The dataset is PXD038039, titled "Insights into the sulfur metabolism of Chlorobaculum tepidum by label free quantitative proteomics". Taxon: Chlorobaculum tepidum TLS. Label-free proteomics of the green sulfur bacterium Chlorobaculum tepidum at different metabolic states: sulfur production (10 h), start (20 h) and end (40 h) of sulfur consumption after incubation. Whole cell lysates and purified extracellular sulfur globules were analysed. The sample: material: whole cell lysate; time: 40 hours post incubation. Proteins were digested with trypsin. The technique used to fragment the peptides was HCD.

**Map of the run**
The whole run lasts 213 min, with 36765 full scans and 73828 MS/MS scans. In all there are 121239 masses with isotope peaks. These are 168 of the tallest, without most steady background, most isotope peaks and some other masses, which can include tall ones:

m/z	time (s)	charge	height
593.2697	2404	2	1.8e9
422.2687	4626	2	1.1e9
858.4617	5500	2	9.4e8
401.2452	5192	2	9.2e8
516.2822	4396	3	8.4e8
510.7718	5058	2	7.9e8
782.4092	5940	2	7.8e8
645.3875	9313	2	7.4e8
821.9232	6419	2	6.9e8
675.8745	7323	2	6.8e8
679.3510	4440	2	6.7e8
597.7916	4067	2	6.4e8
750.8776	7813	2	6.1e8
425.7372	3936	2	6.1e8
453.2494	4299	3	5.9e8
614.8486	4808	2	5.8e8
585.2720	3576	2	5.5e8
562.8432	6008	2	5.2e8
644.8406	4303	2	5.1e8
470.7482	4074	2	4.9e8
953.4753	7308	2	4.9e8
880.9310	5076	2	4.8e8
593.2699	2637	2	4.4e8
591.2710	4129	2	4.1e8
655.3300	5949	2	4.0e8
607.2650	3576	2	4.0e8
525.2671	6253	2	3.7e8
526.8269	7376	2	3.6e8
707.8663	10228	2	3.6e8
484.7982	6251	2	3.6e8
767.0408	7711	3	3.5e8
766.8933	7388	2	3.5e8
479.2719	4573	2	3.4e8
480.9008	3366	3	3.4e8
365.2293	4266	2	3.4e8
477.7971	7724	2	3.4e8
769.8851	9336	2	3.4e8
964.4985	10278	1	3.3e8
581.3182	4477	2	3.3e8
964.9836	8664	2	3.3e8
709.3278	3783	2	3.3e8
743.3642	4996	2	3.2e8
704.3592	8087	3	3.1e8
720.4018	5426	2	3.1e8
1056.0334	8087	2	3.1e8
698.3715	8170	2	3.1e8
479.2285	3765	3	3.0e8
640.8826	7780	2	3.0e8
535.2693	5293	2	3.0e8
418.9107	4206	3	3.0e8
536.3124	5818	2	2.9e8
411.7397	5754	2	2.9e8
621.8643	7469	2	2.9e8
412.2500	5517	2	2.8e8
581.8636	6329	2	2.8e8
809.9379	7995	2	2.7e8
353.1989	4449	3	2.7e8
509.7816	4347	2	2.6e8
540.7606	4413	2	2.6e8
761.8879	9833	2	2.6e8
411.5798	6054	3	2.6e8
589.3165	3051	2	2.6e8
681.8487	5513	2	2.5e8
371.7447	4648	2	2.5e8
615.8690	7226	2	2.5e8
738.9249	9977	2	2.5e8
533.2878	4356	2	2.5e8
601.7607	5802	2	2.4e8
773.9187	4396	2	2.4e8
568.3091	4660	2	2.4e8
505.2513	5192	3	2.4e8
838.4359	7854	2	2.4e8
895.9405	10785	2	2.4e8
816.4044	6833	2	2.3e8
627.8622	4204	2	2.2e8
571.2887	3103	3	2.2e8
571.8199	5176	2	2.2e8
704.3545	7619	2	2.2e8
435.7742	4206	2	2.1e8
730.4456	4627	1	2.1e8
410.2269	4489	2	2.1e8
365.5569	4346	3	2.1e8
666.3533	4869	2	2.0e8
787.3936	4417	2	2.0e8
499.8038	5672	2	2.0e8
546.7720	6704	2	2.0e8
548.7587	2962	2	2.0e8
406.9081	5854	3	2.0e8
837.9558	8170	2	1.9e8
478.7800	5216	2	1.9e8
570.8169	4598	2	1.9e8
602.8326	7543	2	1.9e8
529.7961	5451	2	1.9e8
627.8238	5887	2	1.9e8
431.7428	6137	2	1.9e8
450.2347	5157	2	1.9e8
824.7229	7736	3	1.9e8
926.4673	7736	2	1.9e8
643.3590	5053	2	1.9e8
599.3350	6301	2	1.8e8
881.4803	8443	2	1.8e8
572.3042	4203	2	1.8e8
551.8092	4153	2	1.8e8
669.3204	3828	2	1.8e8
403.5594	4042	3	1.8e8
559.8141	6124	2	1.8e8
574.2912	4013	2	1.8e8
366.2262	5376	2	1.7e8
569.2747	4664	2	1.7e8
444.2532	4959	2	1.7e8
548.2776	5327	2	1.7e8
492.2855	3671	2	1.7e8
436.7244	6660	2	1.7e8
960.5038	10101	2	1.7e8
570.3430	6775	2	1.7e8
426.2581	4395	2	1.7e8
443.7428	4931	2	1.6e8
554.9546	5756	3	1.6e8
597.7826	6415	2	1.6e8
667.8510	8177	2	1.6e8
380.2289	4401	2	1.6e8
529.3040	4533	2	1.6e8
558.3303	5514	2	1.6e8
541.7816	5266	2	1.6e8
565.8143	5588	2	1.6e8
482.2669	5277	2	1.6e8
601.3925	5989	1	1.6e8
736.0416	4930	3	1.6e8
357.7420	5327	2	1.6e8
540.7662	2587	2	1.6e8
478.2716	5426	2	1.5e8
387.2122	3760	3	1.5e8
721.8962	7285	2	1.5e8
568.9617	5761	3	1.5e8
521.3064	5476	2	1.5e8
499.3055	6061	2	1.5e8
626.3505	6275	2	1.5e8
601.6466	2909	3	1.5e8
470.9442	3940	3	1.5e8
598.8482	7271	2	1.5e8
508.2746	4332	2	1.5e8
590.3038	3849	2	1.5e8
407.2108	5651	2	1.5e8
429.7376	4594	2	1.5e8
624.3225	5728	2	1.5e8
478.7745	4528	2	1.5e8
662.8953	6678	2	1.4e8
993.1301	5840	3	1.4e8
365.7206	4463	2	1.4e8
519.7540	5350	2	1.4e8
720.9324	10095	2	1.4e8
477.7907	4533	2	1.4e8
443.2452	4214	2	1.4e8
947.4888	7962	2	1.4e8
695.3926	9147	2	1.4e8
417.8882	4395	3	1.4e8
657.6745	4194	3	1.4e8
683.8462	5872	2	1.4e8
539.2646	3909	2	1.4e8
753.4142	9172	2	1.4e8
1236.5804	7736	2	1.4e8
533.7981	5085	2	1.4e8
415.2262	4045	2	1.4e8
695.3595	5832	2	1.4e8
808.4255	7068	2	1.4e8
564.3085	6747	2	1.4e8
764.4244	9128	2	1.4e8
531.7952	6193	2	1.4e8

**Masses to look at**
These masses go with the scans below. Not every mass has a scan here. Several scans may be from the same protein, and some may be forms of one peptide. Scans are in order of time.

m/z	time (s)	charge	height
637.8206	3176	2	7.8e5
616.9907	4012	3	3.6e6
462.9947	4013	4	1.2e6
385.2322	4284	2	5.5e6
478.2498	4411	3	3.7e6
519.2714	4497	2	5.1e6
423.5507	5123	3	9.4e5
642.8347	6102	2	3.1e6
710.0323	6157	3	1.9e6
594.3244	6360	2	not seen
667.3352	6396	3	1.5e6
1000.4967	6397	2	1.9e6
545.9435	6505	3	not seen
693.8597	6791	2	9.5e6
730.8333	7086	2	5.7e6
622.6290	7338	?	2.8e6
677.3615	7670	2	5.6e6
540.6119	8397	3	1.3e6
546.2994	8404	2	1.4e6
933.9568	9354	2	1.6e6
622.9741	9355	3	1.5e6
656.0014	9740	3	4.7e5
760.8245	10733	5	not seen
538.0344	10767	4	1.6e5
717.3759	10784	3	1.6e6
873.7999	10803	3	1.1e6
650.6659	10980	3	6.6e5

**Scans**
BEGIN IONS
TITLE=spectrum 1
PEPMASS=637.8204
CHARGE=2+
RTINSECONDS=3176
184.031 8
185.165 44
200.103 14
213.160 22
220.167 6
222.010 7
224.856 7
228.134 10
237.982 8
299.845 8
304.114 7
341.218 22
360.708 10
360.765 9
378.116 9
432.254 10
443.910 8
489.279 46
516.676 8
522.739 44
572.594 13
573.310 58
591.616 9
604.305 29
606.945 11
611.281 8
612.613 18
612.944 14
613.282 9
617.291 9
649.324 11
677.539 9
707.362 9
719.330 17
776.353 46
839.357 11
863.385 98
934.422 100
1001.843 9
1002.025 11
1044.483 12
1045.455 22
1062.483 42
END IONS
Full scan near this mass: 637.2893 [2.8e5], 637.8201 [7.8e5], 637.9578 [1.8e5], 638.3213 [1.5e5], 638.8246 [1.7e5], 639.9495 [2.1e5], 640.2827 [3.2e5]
Candidates: {"LVQASGDDGSLGR": "very high, 99%"}
Interpreted peaks:
y4 432.254
y5 +G 489.279
y6 +D 604.305
y7 +D 719.330
y8 +G 776.353
y9 +S 863.385
y10 +A 934.422
y11 +Q 1062.483
b2 +LV 213.160
b3 +Q 341.218
y11-NH3 1045.455
y11-H2O++ 522.739
a2 185.165
internal-QA 200.103
internal-VQ 228.134

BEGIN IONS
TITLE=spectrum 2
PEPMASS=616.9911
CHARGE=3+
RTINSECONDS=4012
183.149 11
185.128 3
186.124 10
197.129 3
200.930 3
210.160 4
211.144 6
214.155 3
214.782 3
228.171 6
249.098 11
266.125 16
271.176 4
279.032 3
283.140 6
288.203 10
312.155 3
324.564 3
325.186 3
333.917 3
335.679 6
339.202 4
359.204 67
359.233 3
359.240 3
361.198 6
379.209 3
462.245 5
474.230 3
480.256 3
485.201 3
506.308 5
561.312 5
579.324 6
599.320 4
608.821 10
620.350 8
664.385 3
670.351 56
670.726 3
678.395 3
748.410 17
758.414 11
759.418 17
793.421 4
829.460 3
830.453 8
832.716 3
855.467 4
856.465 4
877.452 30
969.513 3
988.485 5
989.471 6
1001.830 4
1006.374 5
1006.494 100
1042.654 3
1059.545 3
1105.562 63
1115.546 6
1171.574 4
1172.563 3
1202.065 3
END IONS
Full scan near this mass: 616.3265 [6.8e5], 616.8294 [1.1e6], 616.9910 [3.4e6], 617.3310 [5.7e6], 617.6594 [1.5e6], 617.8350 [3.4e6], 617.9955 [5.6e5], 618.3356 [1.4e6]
Candidates: {"HQLTVVDSNGKPVDPSR": "very high, 99%"}
Interpreted peaks:
y3 +PSR 359.204
y4 +D 474.230
y6 +PV 670.351
y6++ 335.679
y8 +GK 855.467
y9 +N 969.513
y11 +DS 1171.574
b2 +HQ 266.125
b3 +L 379.209
b4 +T 480.256
b5 +V 579.324
b6 +V 678.395
b7 +D 793.421
b2-NH3 249.098
b3-H2O 361.198
b4-H2O 462.245
b5-H2O 561.312
internal-PVD 312.155
y8 13C 856.465
Probably mixed in: KVEEQNFAIR [z=2] - b2 228.171, y2 288.203, y3 359.240, y4 506.308, y5 620.350, y6 748.410, y7 877.452, y8 1006.494, b9 1059.545, y9 1105.562

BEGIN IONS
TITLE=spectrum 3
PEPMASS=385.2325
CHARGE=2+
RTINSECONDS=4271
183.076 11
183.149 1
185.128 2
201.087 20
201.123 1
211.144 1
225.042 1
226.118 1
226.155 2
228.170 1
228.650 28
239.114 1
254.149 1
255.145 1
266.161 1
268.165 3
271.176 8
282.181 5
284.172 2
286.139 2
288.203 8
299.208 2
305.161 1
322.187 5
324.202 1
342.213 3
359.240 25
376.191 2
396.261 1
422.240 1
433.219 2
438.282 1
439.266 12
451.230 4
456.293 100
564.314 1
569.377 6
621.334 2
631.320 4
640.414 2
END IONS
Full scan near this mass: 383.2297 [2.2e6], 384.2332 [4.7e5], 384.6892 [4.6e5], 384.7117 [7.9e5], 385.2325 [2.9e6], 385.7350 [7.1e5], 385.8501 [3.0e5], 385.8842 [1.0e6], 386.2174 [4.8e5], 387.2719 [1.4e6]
Candidates: {"EAIPAIR": "very high, 99%"}
Interpreted peaks:
y2 +IR 288.203
y3 +A 359.240
y4 +P 456.293
y4++ 228.650
y5 +I 569.377
y6 +A 640.414
b2 +EA 201.087
y2-NH3 271.176
y3-NH3 342.213
y4-H2O 438.282
y4-NH3 439.266
b2-H2O 183.076
internal-IP-CO 183.149
internal-AI 185.128
internal-IP 211.144
internal-AIP 282.181

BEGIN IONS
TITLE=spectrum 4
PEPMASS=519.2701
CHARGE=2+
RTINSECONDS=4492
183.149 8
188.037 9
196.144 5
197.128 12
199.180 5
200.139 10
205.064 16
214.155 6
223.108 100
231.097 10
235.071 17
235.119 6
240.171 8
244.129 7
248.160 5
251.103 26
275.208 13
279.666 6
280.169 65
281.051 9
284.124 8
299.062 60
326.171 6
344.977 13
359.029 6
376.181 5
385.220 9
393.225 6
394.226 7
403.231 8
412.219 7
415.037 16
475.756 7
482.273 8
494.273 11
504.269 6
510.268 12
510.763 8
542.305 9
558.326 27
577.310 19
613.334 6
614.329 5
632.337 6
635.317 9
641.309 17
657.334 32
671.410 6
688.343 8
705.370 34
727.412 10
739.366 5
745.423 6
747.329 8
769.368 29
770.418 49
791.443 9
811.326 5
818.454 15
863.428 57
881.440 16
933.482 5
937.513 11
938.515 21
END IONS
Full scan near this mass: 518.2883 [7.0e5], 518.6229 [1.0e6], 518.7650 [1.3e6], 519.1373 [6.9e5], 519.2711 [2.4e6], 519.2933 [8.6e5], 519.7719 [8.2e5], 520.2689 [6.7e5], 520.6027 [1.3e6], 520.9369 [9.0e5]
Candidates: {"SYLDRLDR": "moderate, 70%"}
Interpreted peaks:
y3 +LDR 403.231
y4++ +R 280.169
y6++ +LD 394.226
y7++ +Y 475.756
b2 +SY 251.103
b5 +LDR 635.317
b7 +LD 863.428
y3-H2O 385.220
y4-NH3 542.305
y5-NH3 657.334
y6-NH3 770.418
y7-NH3 933.482
a2 223.108
parent-H2O++ 510.268
parent-NH3++ 510.763
Probably mixed in: GPIQM(+15.99)TFAR [z=2] - y3 393.225, y4 494.273, y5 641.309, y6 769.368

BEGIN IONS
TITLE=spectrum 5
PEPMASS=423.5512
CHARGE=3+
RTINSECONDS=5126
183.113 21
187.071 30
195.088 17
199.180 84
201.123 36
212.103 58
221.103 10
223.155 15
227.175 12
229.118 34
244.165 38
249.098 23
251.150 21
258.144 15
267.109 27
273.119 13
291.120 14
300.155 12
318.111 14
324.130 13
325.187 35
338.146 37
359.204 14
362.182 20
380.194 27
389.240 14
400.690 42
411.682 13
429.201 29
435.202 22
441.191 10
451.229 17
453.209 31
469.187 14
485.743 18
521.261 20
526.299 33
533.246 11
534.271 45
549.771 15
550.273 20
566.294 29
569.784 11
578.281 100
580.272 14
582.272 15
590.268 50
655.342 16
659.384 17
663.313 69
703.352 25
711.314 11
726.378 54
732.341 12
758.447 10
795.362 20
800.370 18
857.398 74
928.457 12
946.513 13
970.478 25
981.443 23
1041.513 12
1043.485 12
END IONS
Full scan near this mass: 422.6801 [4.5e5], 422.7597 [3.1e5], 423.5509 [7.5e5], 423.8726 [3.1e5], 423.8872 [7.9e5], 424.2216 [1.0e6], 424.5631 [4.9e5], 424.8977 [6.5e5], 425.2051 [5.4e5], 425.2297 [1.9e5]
Candidates: {"IGFRNDIYDR": "very high, 99%"}
Interpreted peaks:
y3 +YDR 453.209
y4 +I 566.294
y6 +ND 795.362
y8++ +FR 549.771
y9++ +G 578.281
b6 703.352
y2-NH3 273.119
y3-H2O 435.202
y5-H2O 663.313
y8++ 13C 550.273

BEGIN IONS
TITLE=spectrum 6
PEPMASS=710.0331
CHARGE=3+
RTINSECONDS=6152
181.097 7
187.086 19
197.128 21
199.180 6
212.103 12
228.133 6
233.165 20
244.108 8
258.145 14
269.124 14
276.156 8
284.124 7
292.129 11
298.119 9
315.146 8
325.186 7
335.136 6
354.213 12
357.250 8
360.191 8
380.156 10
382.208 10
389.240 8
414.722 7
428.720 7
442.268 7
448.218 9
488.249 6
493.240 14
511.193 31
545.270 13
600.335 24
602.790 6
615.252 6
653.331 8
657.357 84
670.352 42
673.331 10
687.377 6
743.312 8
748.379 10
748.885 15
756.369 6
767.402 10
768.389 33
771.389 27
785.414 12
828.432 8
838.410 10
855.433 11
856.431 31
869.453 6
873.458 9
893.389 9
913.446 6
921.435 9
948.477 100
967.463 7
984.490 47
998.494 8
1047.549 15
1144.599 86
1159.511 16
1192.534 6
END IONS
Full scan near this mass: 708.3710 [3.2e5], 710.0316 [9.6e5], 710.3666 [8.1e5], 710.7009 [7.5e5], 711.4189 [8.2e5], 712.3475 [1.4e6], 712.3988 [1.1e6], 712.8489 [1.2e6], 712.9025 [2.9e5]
Candidates: {"KIAENGGWQPVYQGPNIEK": "very high, 99%"}
Interpreted peaks:
y2 +EK 276.156
y3 +I 389.240
y5 +PN 600.335
y6 +G 657.357
y7 +Q 785.414
y8 +Y 948.477
y9 +V 1047.549
y10 +P 1144.599
b4 442.268
b7 +NGG 670.352
b8 +W 856.431
b8++ 428.720
b9 +Q 984.490
y2-H2O 258.145
y7-H2O 767.402
y7-NH3 768.389
b7-NH3 653.331
b9-NH3 967.463
b14-NH3++ 756.369
a8 828.432
internal-PV 197.128
internal-PN 212.103
internal-NI 228.133
internal-GW 244.108
internal-GPN 269.124
internal-YQ 292.129
internal-WQ 315.146
internal-QPV 325.186
internal-PVY 360.191
internal-GPNI 382.208
internal-VYQG 448.218
internal-QPVY 488.249
internal-PVYQG 545.270

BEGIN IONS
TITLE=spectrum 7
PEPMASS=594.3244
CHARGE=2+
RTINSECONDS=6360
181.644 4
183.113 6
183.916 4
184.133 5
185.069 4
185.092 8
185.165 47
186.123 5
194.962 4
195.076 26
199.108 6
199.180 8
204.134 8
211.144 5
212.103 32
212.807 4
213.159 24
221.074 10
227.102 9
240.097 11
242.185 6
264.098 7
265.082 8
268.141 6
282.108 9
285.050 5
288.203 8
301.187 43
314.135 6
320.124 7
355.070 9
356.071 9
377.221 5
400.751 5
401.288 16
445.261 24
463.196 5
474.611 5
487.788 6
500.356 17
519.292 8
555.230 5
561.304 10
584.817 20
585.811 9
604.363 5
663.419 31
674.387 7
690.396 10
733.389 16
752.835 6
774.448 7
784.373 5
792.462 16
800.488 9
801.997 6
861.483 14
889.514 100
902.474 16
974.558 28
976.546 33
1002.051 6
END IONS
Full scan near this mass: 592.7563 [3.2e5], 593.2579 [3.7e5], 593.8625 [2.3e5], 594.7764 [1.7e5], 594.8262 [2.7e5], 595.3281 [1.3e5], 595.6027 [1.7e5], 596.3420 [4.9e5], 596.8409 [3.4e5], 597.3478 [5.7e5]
Candidates: {"NPSPEYVLLR": "very high, 99%"}
Interpreted peaks:
y2 +LR 288.203
y3 +L 401.288
y4 +V 500.356
y5 +Y 663.419
y6 +E 792.462
y7 +P 889.514
y7++ 445.261
y8 +S 976.546
b2 +NP 212.103
y6-H2O 774.448
b2-NH3 195.076
b3-NH3 282.108
parent-NH3++ 585.811
internal-PS 185.092
internal-VL-CO 185.165
internal-PE-CO 199.108
internal-VL 213.159
internal-PE 227.102
internal-SPE 314.135

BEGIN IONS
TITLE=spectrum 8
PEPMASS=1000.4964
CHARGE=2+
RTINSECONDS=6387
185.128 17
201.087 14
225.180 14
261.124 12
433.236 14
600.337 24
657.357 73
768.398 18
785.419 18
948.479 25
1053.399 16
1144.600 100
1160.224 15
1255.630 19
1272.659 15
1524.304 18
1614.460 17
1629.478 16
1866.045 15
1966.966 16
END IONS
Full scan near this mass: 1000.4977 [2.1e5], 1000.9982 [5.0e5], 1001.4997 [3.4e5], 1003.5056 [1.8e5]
Against scan 6, this peptide measures about 128.10 Da lighter. Shared peaks include scan 6's y5, y6, y7, y8 and y10.
Candidates: {"IAENGGWQPVYQGPNIEK": "high, 90%"}
Interpreted peaks:
y5 600.337
y6 +G 657.357
y7 +Q 785.419
y8 +Y 948.479
y10 +PV 1144.600
y11 +Q 1272.659
b2 +IA 185.128
y11-NH3 1255.630
internal-AE 201.087

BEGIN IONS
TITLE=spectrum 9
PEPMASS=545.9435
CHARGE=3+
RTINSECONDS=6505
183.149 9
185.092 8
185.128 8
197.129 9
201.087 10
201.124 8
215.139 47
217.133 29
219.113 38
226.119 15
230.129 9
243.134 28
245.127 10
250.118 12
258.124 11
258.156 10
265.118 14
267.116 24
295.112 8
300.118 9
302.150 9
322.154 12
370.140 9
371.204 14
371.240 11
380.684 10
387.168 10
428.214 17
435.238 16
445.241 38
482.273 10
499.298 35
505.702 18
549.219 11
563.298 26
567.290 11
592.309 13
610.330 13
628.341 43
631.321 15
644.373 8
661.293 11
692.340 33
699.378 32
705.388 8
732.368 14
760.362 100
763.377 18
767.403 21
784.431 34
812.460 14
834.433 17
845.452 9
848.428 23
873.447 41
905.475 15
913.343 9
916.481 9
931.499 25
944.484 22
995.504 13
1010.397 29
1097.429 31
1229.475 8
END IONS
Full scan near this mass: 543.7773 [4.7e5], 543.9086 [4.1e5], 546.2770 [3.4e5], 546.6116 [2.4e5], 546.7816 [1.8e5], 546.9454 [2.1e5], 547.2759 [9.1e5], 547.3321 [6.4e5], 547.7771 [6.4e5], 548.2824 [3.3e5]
Candidates: {"VDRPYELAEQLM(+15.99)R": "very high, 99%"}
Interpreted peaks:
y2 +M(+15.99)R 322.154
y3 +L 435.238
y4 +Q 563.298
y5 +E 692.340
y6 +A 763.377
b3 +VDR 371.204
b5 +PY 631.321
b6 +E 760.362
b6++ 380.684
b7 +L 873.447
b8 +A 944.484
y2-CH4SO 258.156
y3-CH4SO 371.240
y4-CH4SO 499.298
y5-CH4SO 628.341
y6-CH4SO 699.378
y7-CH4SO 812.460
b4-NH3++ 226.119
a6 732.368
a7 845.452

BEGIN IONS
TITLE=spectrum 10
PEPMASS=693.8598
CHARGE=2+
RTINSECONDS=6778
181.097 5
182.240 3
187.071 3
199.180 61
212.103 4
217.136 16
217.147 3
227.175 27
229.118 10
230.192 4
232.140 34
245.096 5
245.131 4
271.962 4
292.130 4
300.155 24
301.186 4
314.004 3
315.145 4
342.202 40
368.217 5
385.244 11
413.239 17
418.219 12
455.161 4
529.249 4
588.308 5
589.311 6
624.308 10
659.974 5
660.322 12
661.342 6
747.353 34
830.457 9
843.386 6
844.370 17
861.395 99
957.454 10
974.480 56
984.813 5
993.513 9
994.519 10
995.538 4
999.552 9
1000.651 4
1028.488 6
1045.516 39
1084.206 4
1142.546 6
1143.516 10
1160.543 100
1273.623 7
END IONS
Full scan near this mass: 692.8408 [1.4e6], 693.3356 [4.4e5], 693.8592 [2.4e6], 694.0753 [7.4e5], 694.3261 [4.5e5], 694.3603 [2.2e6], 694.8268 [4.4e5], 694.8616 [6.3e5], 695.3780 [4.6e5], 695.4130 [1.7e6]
Candidates: {"LLDALNSNQWGR": "very high, 99%"}
Interpreted peaks:
y2 +GR 232.140
y3 +W 418.219
y5 +NQ 660.322
y6 +S 747.353
y7 +N 861.395
y8 +L 974.480
y9 +A 1045.516
y10 +D 1160.543
y11 +L 1273.623
b2 +LL 227.175
b3 +D 342.202
b4 +A 413.239
y4-NH3 529.249
y7-H2O 843.386
y7-NH3 844.370
y8-NH3 957.454
y9-NH3 1028.488
y10-NH3 1143.516
a2 199.180
a4 385.244
internal-DA 187.071
internal-LD 229.118
internal-LDA 300.155
internal-QW 315.145

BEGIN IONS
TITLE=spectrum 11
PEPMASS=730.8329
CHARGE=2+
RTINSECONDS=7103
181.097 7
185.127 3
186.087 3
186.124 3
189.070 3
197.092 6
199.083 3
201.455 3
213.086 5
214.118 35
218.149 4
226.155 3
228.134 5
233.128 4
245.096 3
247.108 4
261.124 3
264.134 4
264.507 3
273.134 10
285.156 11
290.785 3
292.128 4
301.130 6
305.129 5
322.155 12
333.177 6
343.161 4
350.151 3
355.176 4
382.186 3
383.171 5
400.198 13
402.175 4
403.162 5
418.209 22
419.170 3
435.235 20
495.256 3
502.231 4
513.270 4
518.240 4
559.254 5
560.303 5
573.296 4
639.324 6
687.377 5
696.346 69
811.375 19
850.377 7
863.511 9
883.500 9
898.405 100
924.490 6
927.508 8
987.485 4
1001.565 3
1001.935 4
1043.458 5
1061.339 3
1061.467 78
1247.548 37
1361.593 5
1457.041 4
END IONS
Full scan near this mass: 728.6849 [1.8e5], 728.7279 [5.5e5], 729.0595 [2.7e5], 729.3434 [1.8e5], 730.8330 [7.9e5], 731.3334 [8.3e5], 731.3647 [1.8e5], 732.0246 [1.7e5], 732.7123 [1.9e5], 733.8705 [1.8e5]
Candidates: {"VNWYSDGGFPYR": "very high, 99%"}
Interpreted peaks:
y3 +PYR 435.235
y5 +GF 639.324
y6 +G 696.346
y7 +D 811.375
y8 +S 898.405
y9 +Y 1061.467
y10 +W 1247.548
y11 +N 1361.593
b2 +VN 214.118
b3 +W 400.198
y3-NH3 418.209
y9-H2O 1043.458
b2-NH3 197.092
b3-H2O 382.186
b3-NH3 383.171
a2 186.124
internal-PY-CO 233.128
internal-PY 261.124
internal-NW-CO 273.134
internal-NW 301.130
internal-WY-CO 322.155
internal-WY 350.151

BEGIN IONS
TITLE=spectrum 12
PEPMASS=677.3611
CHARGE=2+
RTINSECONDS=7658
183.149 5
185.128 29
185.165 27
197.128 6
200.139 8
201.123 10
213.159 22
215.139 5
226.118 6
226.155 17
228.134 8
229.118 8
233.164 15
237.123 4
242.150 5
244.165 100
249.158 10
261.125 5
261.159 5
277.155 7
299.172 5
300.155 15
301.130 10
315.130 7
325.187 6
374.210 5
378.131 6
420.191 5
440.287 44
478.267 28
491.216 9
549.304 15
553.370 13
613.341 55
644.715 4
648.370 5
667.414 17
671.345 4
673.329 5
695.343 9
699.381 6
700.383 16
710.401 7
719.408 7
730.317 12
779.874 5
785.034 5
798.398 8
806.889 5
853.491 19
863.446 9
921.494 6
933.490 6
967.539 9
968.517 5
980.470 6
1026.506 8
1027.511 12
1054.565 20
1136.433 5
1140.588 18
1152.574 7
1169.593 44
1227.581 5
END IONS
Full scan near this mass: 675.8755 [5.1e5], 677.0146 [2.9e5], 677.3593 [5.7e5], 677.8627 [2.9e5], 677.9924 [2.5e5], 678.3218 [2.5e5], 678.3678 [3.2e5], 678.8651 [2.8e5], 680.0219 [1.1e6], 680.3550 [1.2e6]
Candidates: {"ALDSNWNLPVPK": "very high, 99%"}
Interpreted peaks:
y2 +PK 244.165
y4 +PV 440.287
y5 +L 553.370
y6 +N 667.414
y7 +W 853.491
y8 +N 967.539
y9 +S 1054.565
y10 +D 1169.593
b2 +AL 185.128
b3 +D 300.155
y2-H2O 226.155
y10-NH3 1152.574
internal-NLP 325.187

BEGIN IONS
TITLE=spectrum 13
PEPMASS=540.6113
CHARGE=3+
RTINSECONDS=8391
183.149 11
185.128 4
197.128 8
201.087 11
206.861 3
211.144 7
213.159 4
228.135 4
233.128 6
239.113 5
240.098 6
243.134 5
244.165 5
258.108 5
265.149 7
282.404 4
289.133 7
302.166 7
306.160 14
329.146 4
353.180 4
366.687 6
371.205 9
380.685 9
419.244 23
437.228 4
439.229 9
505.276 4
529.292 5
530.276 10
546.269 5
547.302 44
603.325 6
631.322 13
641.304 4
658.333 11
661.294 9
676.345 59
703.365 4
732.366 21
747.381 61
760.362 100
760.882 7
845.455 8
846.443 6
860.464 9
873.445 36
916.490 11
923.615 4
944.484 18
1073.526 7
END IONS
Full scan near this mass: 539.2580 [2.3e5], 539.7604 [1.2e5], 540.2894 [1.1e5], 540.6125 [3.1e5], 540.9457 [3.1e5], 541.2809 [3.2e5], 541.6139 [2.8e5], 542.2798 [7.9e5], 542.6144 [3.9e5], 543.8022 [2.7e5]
Compared with scan 9, this peptide measures about 16.00 Da lighter. Recurring here: scan 9's b3, b5, b6, b6++, b7 and b8. Moved by the same mass: that scan's y2 to 306.160, y3 to 419.244, y4 to 547.302, y5 to 676.345, y6 to 747.381.
Candidates: {"VDRPYELAEQLMR": "very high, 99%"}
Interpreted peaks:
y2 +MR 306.160
y3 +L 419.244
y4 +Q 547.302
y5 +E 676.345
y6 +A 747.381
y7 +L 860.464
y11++ 703.365
y12++ +D 760.882
b3 +VDR 371.205
b5 +PY 631.322
b6 +E 760.362
b6++ 380.685
b7 +L 873.445
b7++ 437.228
b8 +A 944.484
b9 +E 1073.526
y2-NH3 289.133
y4-H2O 529.292
y4-NH3 530.276
y5-H2O 658.333
a5 603.325
a6 732.366
a7 845.455
a8 916.490
internal-LA 185.128
internal-AE 201.087
internal-EQ-H2O 240.098
internal-EL 243.134
internal-EQ 258.108
internal-AEQ 329.146
internal-RPYE 546.269

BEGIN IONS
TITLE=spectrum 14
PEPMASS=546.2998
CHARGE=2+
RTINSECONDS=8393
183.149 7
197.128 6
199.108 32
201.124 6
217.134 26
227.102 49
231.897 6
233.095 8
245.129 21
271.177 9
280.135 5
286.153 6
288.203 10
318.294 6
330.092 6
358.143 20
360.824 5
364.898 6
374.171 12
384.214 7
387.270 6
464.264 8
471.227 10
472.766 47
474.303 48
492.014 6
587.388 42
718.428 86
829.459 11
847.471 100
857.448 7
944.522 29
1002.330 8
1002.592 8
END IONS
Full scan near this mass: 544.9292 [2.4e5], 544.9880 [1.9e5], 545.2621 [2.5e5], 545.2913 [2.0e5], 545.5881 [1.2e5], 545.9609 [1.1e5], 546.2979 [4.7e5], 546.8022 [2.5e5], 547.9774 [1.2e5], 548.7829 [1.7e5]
Candidates: {"FPEMISVLR": "very high, 99%"}
Interpreted peaks:
y2 +LR 288.203
y3 +V 387.270
y4 +S 474.303
y5 +I 587.388
y6 +M 718.428
y7 +E 847.471
y8 +P 944.522
y8++ 472.766
b2 +FP 245.129
b3 +E 374.171
y2-NH3 271.177
y7-H2O 829.459
a2 217.134
internal-PE-CO 199.108
internal-IS 201.124
internal-PE 227.102
internal-PEM 358.143
internal-PEMI 471.227

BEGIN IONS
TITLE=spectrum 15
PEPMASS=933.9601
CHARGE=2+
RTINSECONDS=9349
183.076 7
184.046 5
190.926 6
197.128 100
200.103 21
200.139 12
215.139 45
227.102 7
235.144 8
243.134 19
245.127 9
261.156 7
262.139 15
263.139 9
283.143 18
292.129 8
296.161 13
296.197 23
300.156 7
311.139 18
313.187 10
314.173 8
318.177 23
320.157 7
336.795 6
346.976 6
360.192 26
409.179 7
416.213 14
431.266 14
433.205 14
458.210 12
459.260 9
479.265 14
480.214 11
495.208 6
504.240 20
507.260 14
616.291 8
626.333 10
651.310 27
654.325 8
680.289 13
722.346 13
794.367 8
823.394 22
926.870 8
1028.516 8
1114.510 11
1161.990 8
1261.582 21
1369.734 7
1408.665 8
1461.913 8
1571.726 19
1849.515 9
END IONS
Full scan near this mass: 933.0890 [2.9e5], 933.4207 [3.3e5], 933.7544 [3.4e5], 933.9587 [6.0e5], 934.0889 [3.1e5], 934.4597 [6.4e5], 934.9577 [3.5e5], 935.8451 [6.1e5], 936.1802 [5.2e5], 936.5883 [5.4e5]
Candidates: {"VPVYFFYQTAFADGNK": "very high, 99%"}
Interpreted peaks:
y2 +NK 261.156
y3 +G 318.177
y4 +D 433.205
y5 +A 504.240
y6 +F 651.310
y7 +A 722.346
y8 +T 823.394
y10 +YQ 1114.510
y11 +F 1261.582
y13 +YF 1571.726
b2 +VP 197.128
b3 +V 296.197
b4 +Y 459.260
a4 431.266
internal-PVY 360.192
internal-YFF 458.210
internal-PVYF 507.260
internal-PVYFF 654.325

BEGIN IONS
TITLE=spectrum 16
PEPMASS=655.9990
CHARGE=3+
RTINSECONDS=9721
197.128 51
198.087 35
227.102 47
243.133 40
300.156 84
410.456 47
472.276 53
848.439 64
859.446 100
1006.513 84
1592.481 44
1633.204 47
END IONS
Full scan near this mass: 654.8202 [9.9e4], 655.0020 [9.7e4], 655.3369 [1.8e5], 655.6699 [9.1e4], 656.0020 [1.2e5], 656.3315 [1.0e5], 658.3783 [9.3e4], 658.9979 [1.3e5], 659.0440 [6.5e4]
Candidates: {"ADLLM(+15.99)TDALFSLM(+15.99)SHLR": "low, 60%"}
Interpreted peaks:
y7 859.446
y8 +F 1006.513
b3 +ADL 300.156

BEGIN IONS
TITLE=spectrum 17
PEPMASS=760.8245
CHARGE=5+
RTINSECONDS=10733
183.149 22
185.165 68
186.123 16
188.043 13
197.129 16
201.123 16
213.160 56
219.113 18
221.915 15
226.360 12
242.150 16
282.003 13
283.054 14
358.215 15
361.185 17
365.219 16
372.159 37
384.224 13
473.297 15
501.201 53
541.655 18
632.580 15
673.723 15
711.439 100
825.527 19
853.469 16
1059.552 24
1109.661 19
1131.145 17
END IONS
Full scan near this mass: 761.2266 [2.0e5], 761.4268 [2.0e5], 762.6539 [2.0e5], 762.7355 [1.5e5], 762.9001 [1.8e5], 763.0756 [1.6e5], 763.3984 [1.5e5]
Candidates: {"VIVGKPDTQTPIFAAQIQSVTFNPHWVIPPGILSK isolated at M+1": "low, 55%"}
Interpreted peaks:
y7 711.439
y10 +WVI 1109.661
y15++ 853.469
y20++ 1131.145
b2 +VI 213.160
a2 185.165
internal-PIF 358.215
internal-IPPG 365.219
internal-AAQI 384.224

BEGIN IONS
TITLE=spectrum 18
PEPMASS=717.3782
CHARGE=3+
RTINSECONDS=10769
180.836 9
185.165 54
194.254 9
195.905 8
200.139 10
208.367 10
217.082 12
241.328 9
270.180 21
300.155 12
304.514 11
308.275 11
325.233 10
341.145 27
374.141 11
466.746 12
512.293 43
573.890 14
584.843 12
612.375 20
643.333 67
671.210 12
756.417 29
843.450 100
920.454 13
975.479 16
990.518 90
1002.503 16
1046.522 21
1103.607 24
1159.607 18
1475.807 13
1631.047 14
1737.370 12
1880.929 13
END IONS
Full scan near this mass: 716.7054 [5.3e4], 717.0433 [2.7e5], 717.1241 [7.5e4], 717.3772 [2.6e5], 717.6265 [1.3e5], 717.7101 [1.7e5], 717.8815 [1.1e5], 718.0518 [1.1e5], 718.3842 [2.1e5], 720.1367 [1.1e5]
Candidates: {"AKADLLM(+15.99)TDALFSLMSHLR isolated at M+1": "very high, 99%"}
Interpreted peaks:
y4 512.293
y5 +M 643.333
y6 +L 756.417
y7 +S 843.450
y8 +F 990.518
y9 +L 1103.607
b2 +AK 200.139
b6 612.375
b9 +M(+15.99)TD 975.479
b10 +A 1046.522
b11 +L 1159.607
internal-TD 217.082
internal-ADL 300.155

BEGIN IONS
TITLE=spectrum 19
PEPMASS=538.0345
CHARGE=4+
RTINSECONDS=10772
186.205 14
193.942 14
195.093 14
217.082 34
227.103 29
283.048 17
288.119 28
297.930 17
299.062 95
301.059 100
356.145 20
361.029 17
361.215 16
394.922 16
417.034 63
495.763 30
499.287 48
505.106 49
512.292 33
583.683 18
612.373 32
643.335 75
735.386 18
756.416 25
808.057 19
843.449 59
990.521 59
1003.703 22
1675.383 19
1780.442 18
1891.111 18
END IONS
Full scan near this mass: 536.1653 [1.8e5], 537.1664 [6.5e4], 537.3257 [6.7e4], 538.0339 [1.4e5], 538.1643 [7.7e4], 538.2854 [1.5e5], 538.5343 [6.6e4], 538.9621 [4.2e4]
Candidates: {"AKADLLM(+15.99)TDALFSLMSHLR": "high, 90%"}
Interpreted peaks:
y4 512.292
y5 +M 643.335
y6 +L 756.416
y7 +S 843.449
y8 +F 990.521
y8++ 495.763
b5 499.287
b6 +L 612.373
internal-TDA 288.119

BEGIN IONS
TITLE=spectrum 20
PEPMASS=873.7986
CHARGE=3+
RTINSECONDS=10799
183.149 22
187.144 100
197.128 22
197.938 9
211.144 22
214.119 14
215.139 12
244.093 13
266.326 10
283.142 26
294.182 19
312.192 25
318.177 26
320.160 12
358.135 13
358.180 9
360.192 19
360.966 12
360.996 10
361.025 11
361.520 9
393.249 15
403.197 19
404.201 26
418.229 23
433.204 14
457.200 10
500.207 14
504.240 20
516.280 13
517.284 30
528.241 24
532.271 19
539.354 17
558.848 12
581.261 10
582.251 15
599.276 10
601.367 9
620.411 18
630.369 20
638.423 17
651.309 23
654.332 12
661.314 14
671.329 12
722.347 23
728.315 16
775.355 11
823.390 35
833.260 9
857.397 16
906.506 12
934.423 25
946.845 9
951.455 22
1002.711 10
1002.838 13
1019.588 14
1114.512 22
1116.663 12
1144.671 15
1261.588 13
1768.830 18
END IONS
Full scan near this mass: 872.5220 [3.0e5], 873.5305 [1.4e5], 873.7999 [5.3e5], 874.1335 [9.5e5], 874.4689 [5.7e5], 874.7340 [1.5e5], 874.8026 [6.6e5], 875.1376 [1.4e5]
Relative to scan 15, this peptide measures about 752.47 Da heavier. Shared peaks include scan 15's y3, y4, y5, y6, y7, y8, y10 and y11.
Candidates: {"TIPLTVKVPVYFFYQTAFADGNK": "very high, 99%"}
Interpreted peaks:
y3 +GNK 318.177
y4 +D 433.204
y5 +A 504.240
y6 +F 651.309
y7 +A 722.347
y8 +T 823.390
y9 +Q 951.455
y10 +Y 1114.512
y11 +F 1261.588
b2 +TI 215.139
b3 +P 312.192
y8-H2O++ 403.197
y9-NH3 934.423
b2-H2O 197.128
b3-H2O 294.182
a2 187.144
internal-ADG 244.093
internal-TAF 320.160
internal-ADGN 358.135
internal-PVY 360.192
internal-PLTVK 539.354
internal-PLTVKV 638.423
internal-PVYFF 654.332

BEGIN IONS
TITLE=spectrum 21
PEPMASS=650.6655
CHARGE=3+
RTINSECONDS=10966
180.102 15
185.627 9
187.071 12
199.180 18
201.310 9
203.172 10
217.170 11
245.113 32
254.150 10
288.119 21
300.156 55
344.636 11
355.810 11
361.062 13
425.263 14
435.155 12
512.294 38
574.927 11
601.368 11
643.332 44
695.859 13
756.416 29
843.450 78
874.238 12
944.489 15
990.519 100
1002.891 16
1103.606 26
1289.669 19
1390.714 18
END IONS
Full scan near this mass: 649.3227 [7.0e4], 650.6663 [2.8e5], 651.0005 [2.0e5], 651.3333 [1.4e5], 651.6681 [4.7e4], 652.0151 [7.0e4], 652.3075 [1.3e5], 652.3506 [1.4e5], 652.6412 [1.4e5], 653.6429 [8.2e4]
Against scan 19, the neutral mass is about 199.13 Da lighter. Shared peaks include scan 19's y4, y5, y6, y7 and y8. Shifted by that mass: scan 19's b5 to 300.156 (b3 here).
Candidates: {"ADLLM(+15.99)TDALFSLMSHLR": "very high, 99%"}
Interpreted peaks:
y3 +HLR 425.263
y4 +S 512.294
y5 +M 643.332
y6 +L 756.416
y7 +S 843.450
y8 +F 990.519
y9 +L 1103.606
y11 +DA 1289.669
y12 +T 1390.714
y12++ 695.859
b2 +AD 187.071
b3 +L 300.156
internal-TDA 288.119
internal-M(+15.99)TDA 435.155

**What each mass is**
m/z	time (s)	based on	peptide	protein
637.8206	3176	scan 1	LVQASGDDGSLGR	L,D-TPase catalytic domain-containing protein (Q8KBC7)
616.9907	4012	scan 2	HQLTVVDSNGKPVDPSR	L,D-TPase catalytic domain-containing protein (Q8KBC7)
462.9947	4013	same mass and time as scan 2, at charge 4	HQLTVVDSNGKPVDPSR	L,D-TPase catalytic domain-containing protein (Q8KBC7)
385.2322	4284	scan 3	EAIPAIR	L,D-TPase catalytic domain-containing protein (Q8KBC7)
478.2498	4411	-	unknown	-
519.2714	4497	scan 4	SYLDRLDR (uncertain)	L,D-TPase catalytic domain-containing protein (Q8KBC7), if the peptide is right
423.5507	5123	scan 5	IGFRNDIYDR	L,D-TPase catalytic domain-containing protein (Q8KBC7)
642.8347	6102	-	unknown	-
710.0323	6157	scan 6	KIAENGGWQPVYQGPNIEK	L,D-TPase catalytic domain-containing protein (Q8KBC7)
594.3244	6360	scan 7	NPSPEYVLLR	L,D-TPase catalytic domain-containing protein (Q8KBC7)
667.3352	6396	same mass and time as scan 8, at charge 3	IAENGGWQPVYQGPNIEK	L,D-TPase catalytic domain-containing protein (Q8KBC7)
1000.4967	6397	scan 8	IAENGGWQPVYQGPNIEK	L,D-TPase catalytic domain-containing protein (Q8KBC7)
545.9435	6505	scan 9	VDRPYELAEQLM(+15.99)R	L,D-TPase catalytic domain-containing protein (Q8KBC7)
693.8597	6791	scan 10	LLDALNSNQWGR	L,D-TPase catalytic domain-containing protein (Q8KBC7)
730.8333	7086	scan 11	VNWYSDGGFPYR	L,D-TPase catalytic domain-containing protein (Q8KBC7)
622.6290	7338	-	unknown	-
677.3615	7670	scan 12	ALDSNWNLPVPK	L,D-TPase catalytic domain-containing protein (Q8KBC7)
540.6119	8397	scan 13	VDRPYELAEQLMR	L,D-TPase catalytic domain-containing protein (Q8KBC7)
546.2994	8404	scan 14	FPEMISVLR	L,D-TPase catalytic domain-containing protein (Q8KBC7)
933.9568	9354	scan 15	VPVYFFYQTAFADGNK	L,D-TPase catalytic domain-containing protein (Q8KBC7)
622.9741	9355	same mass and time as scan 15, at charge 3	VPVYFFYQTAFADGNK	L,D-TPase catalytic domain-containing protein (Q8KBC7)
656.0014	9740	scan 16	ADLLM(+15.99)TDALFSLM(+15.99)SHLR (uncertain)	L,D-TPase catalytic domain-containing protein (Q8KBC7), if the peptide is right
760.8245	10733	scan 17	VIVGKPDTQTPIFAAQIQSVTFNPHWVIPPGILSK isolated at M+1 (uncertain)	L,D-TPase catalytic domain-containing protein (Q8KBC7), if the peptide is right
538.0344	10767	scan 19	AKADLLM(+15.99)TDALFSLMSHLR	L,D-TPase catalytic domain-containing protein (Q8KBC7)
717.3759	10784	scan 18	AKADLLM(+15.99)TDALFSLMSHLR isolated at M+1	L,D-TPase catalytic domain-containing protein (Q8KBC7)
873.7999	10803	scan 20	TIPLTVKVPVYFFYQTAFADGNK	L,D-TPase catalytic domain-containing protein (Q8KBC7)
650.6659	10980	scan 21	ADLLM(+15.99)TDALFSLMSHLR	L,D-TPase catalytic domain-containing protein (Q8KBC7)

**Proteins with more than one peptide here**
- Scans 1, 2, 3, 5, 6, 7, 8, 9, 10, 11, 12, 13, 14, 15, 18, 19, 20 and 21: 16 peptides of L,D-TPase catalytic domain-containing protein (CT1862, Q8KBC7). These scans cover residues 128-146, 154-165, 183-201, 209-227, 392-398, 407-448, 484-496, 517-549 and 553-564 of its 571 residues. Scans 4, 16 and 17 may belong here too.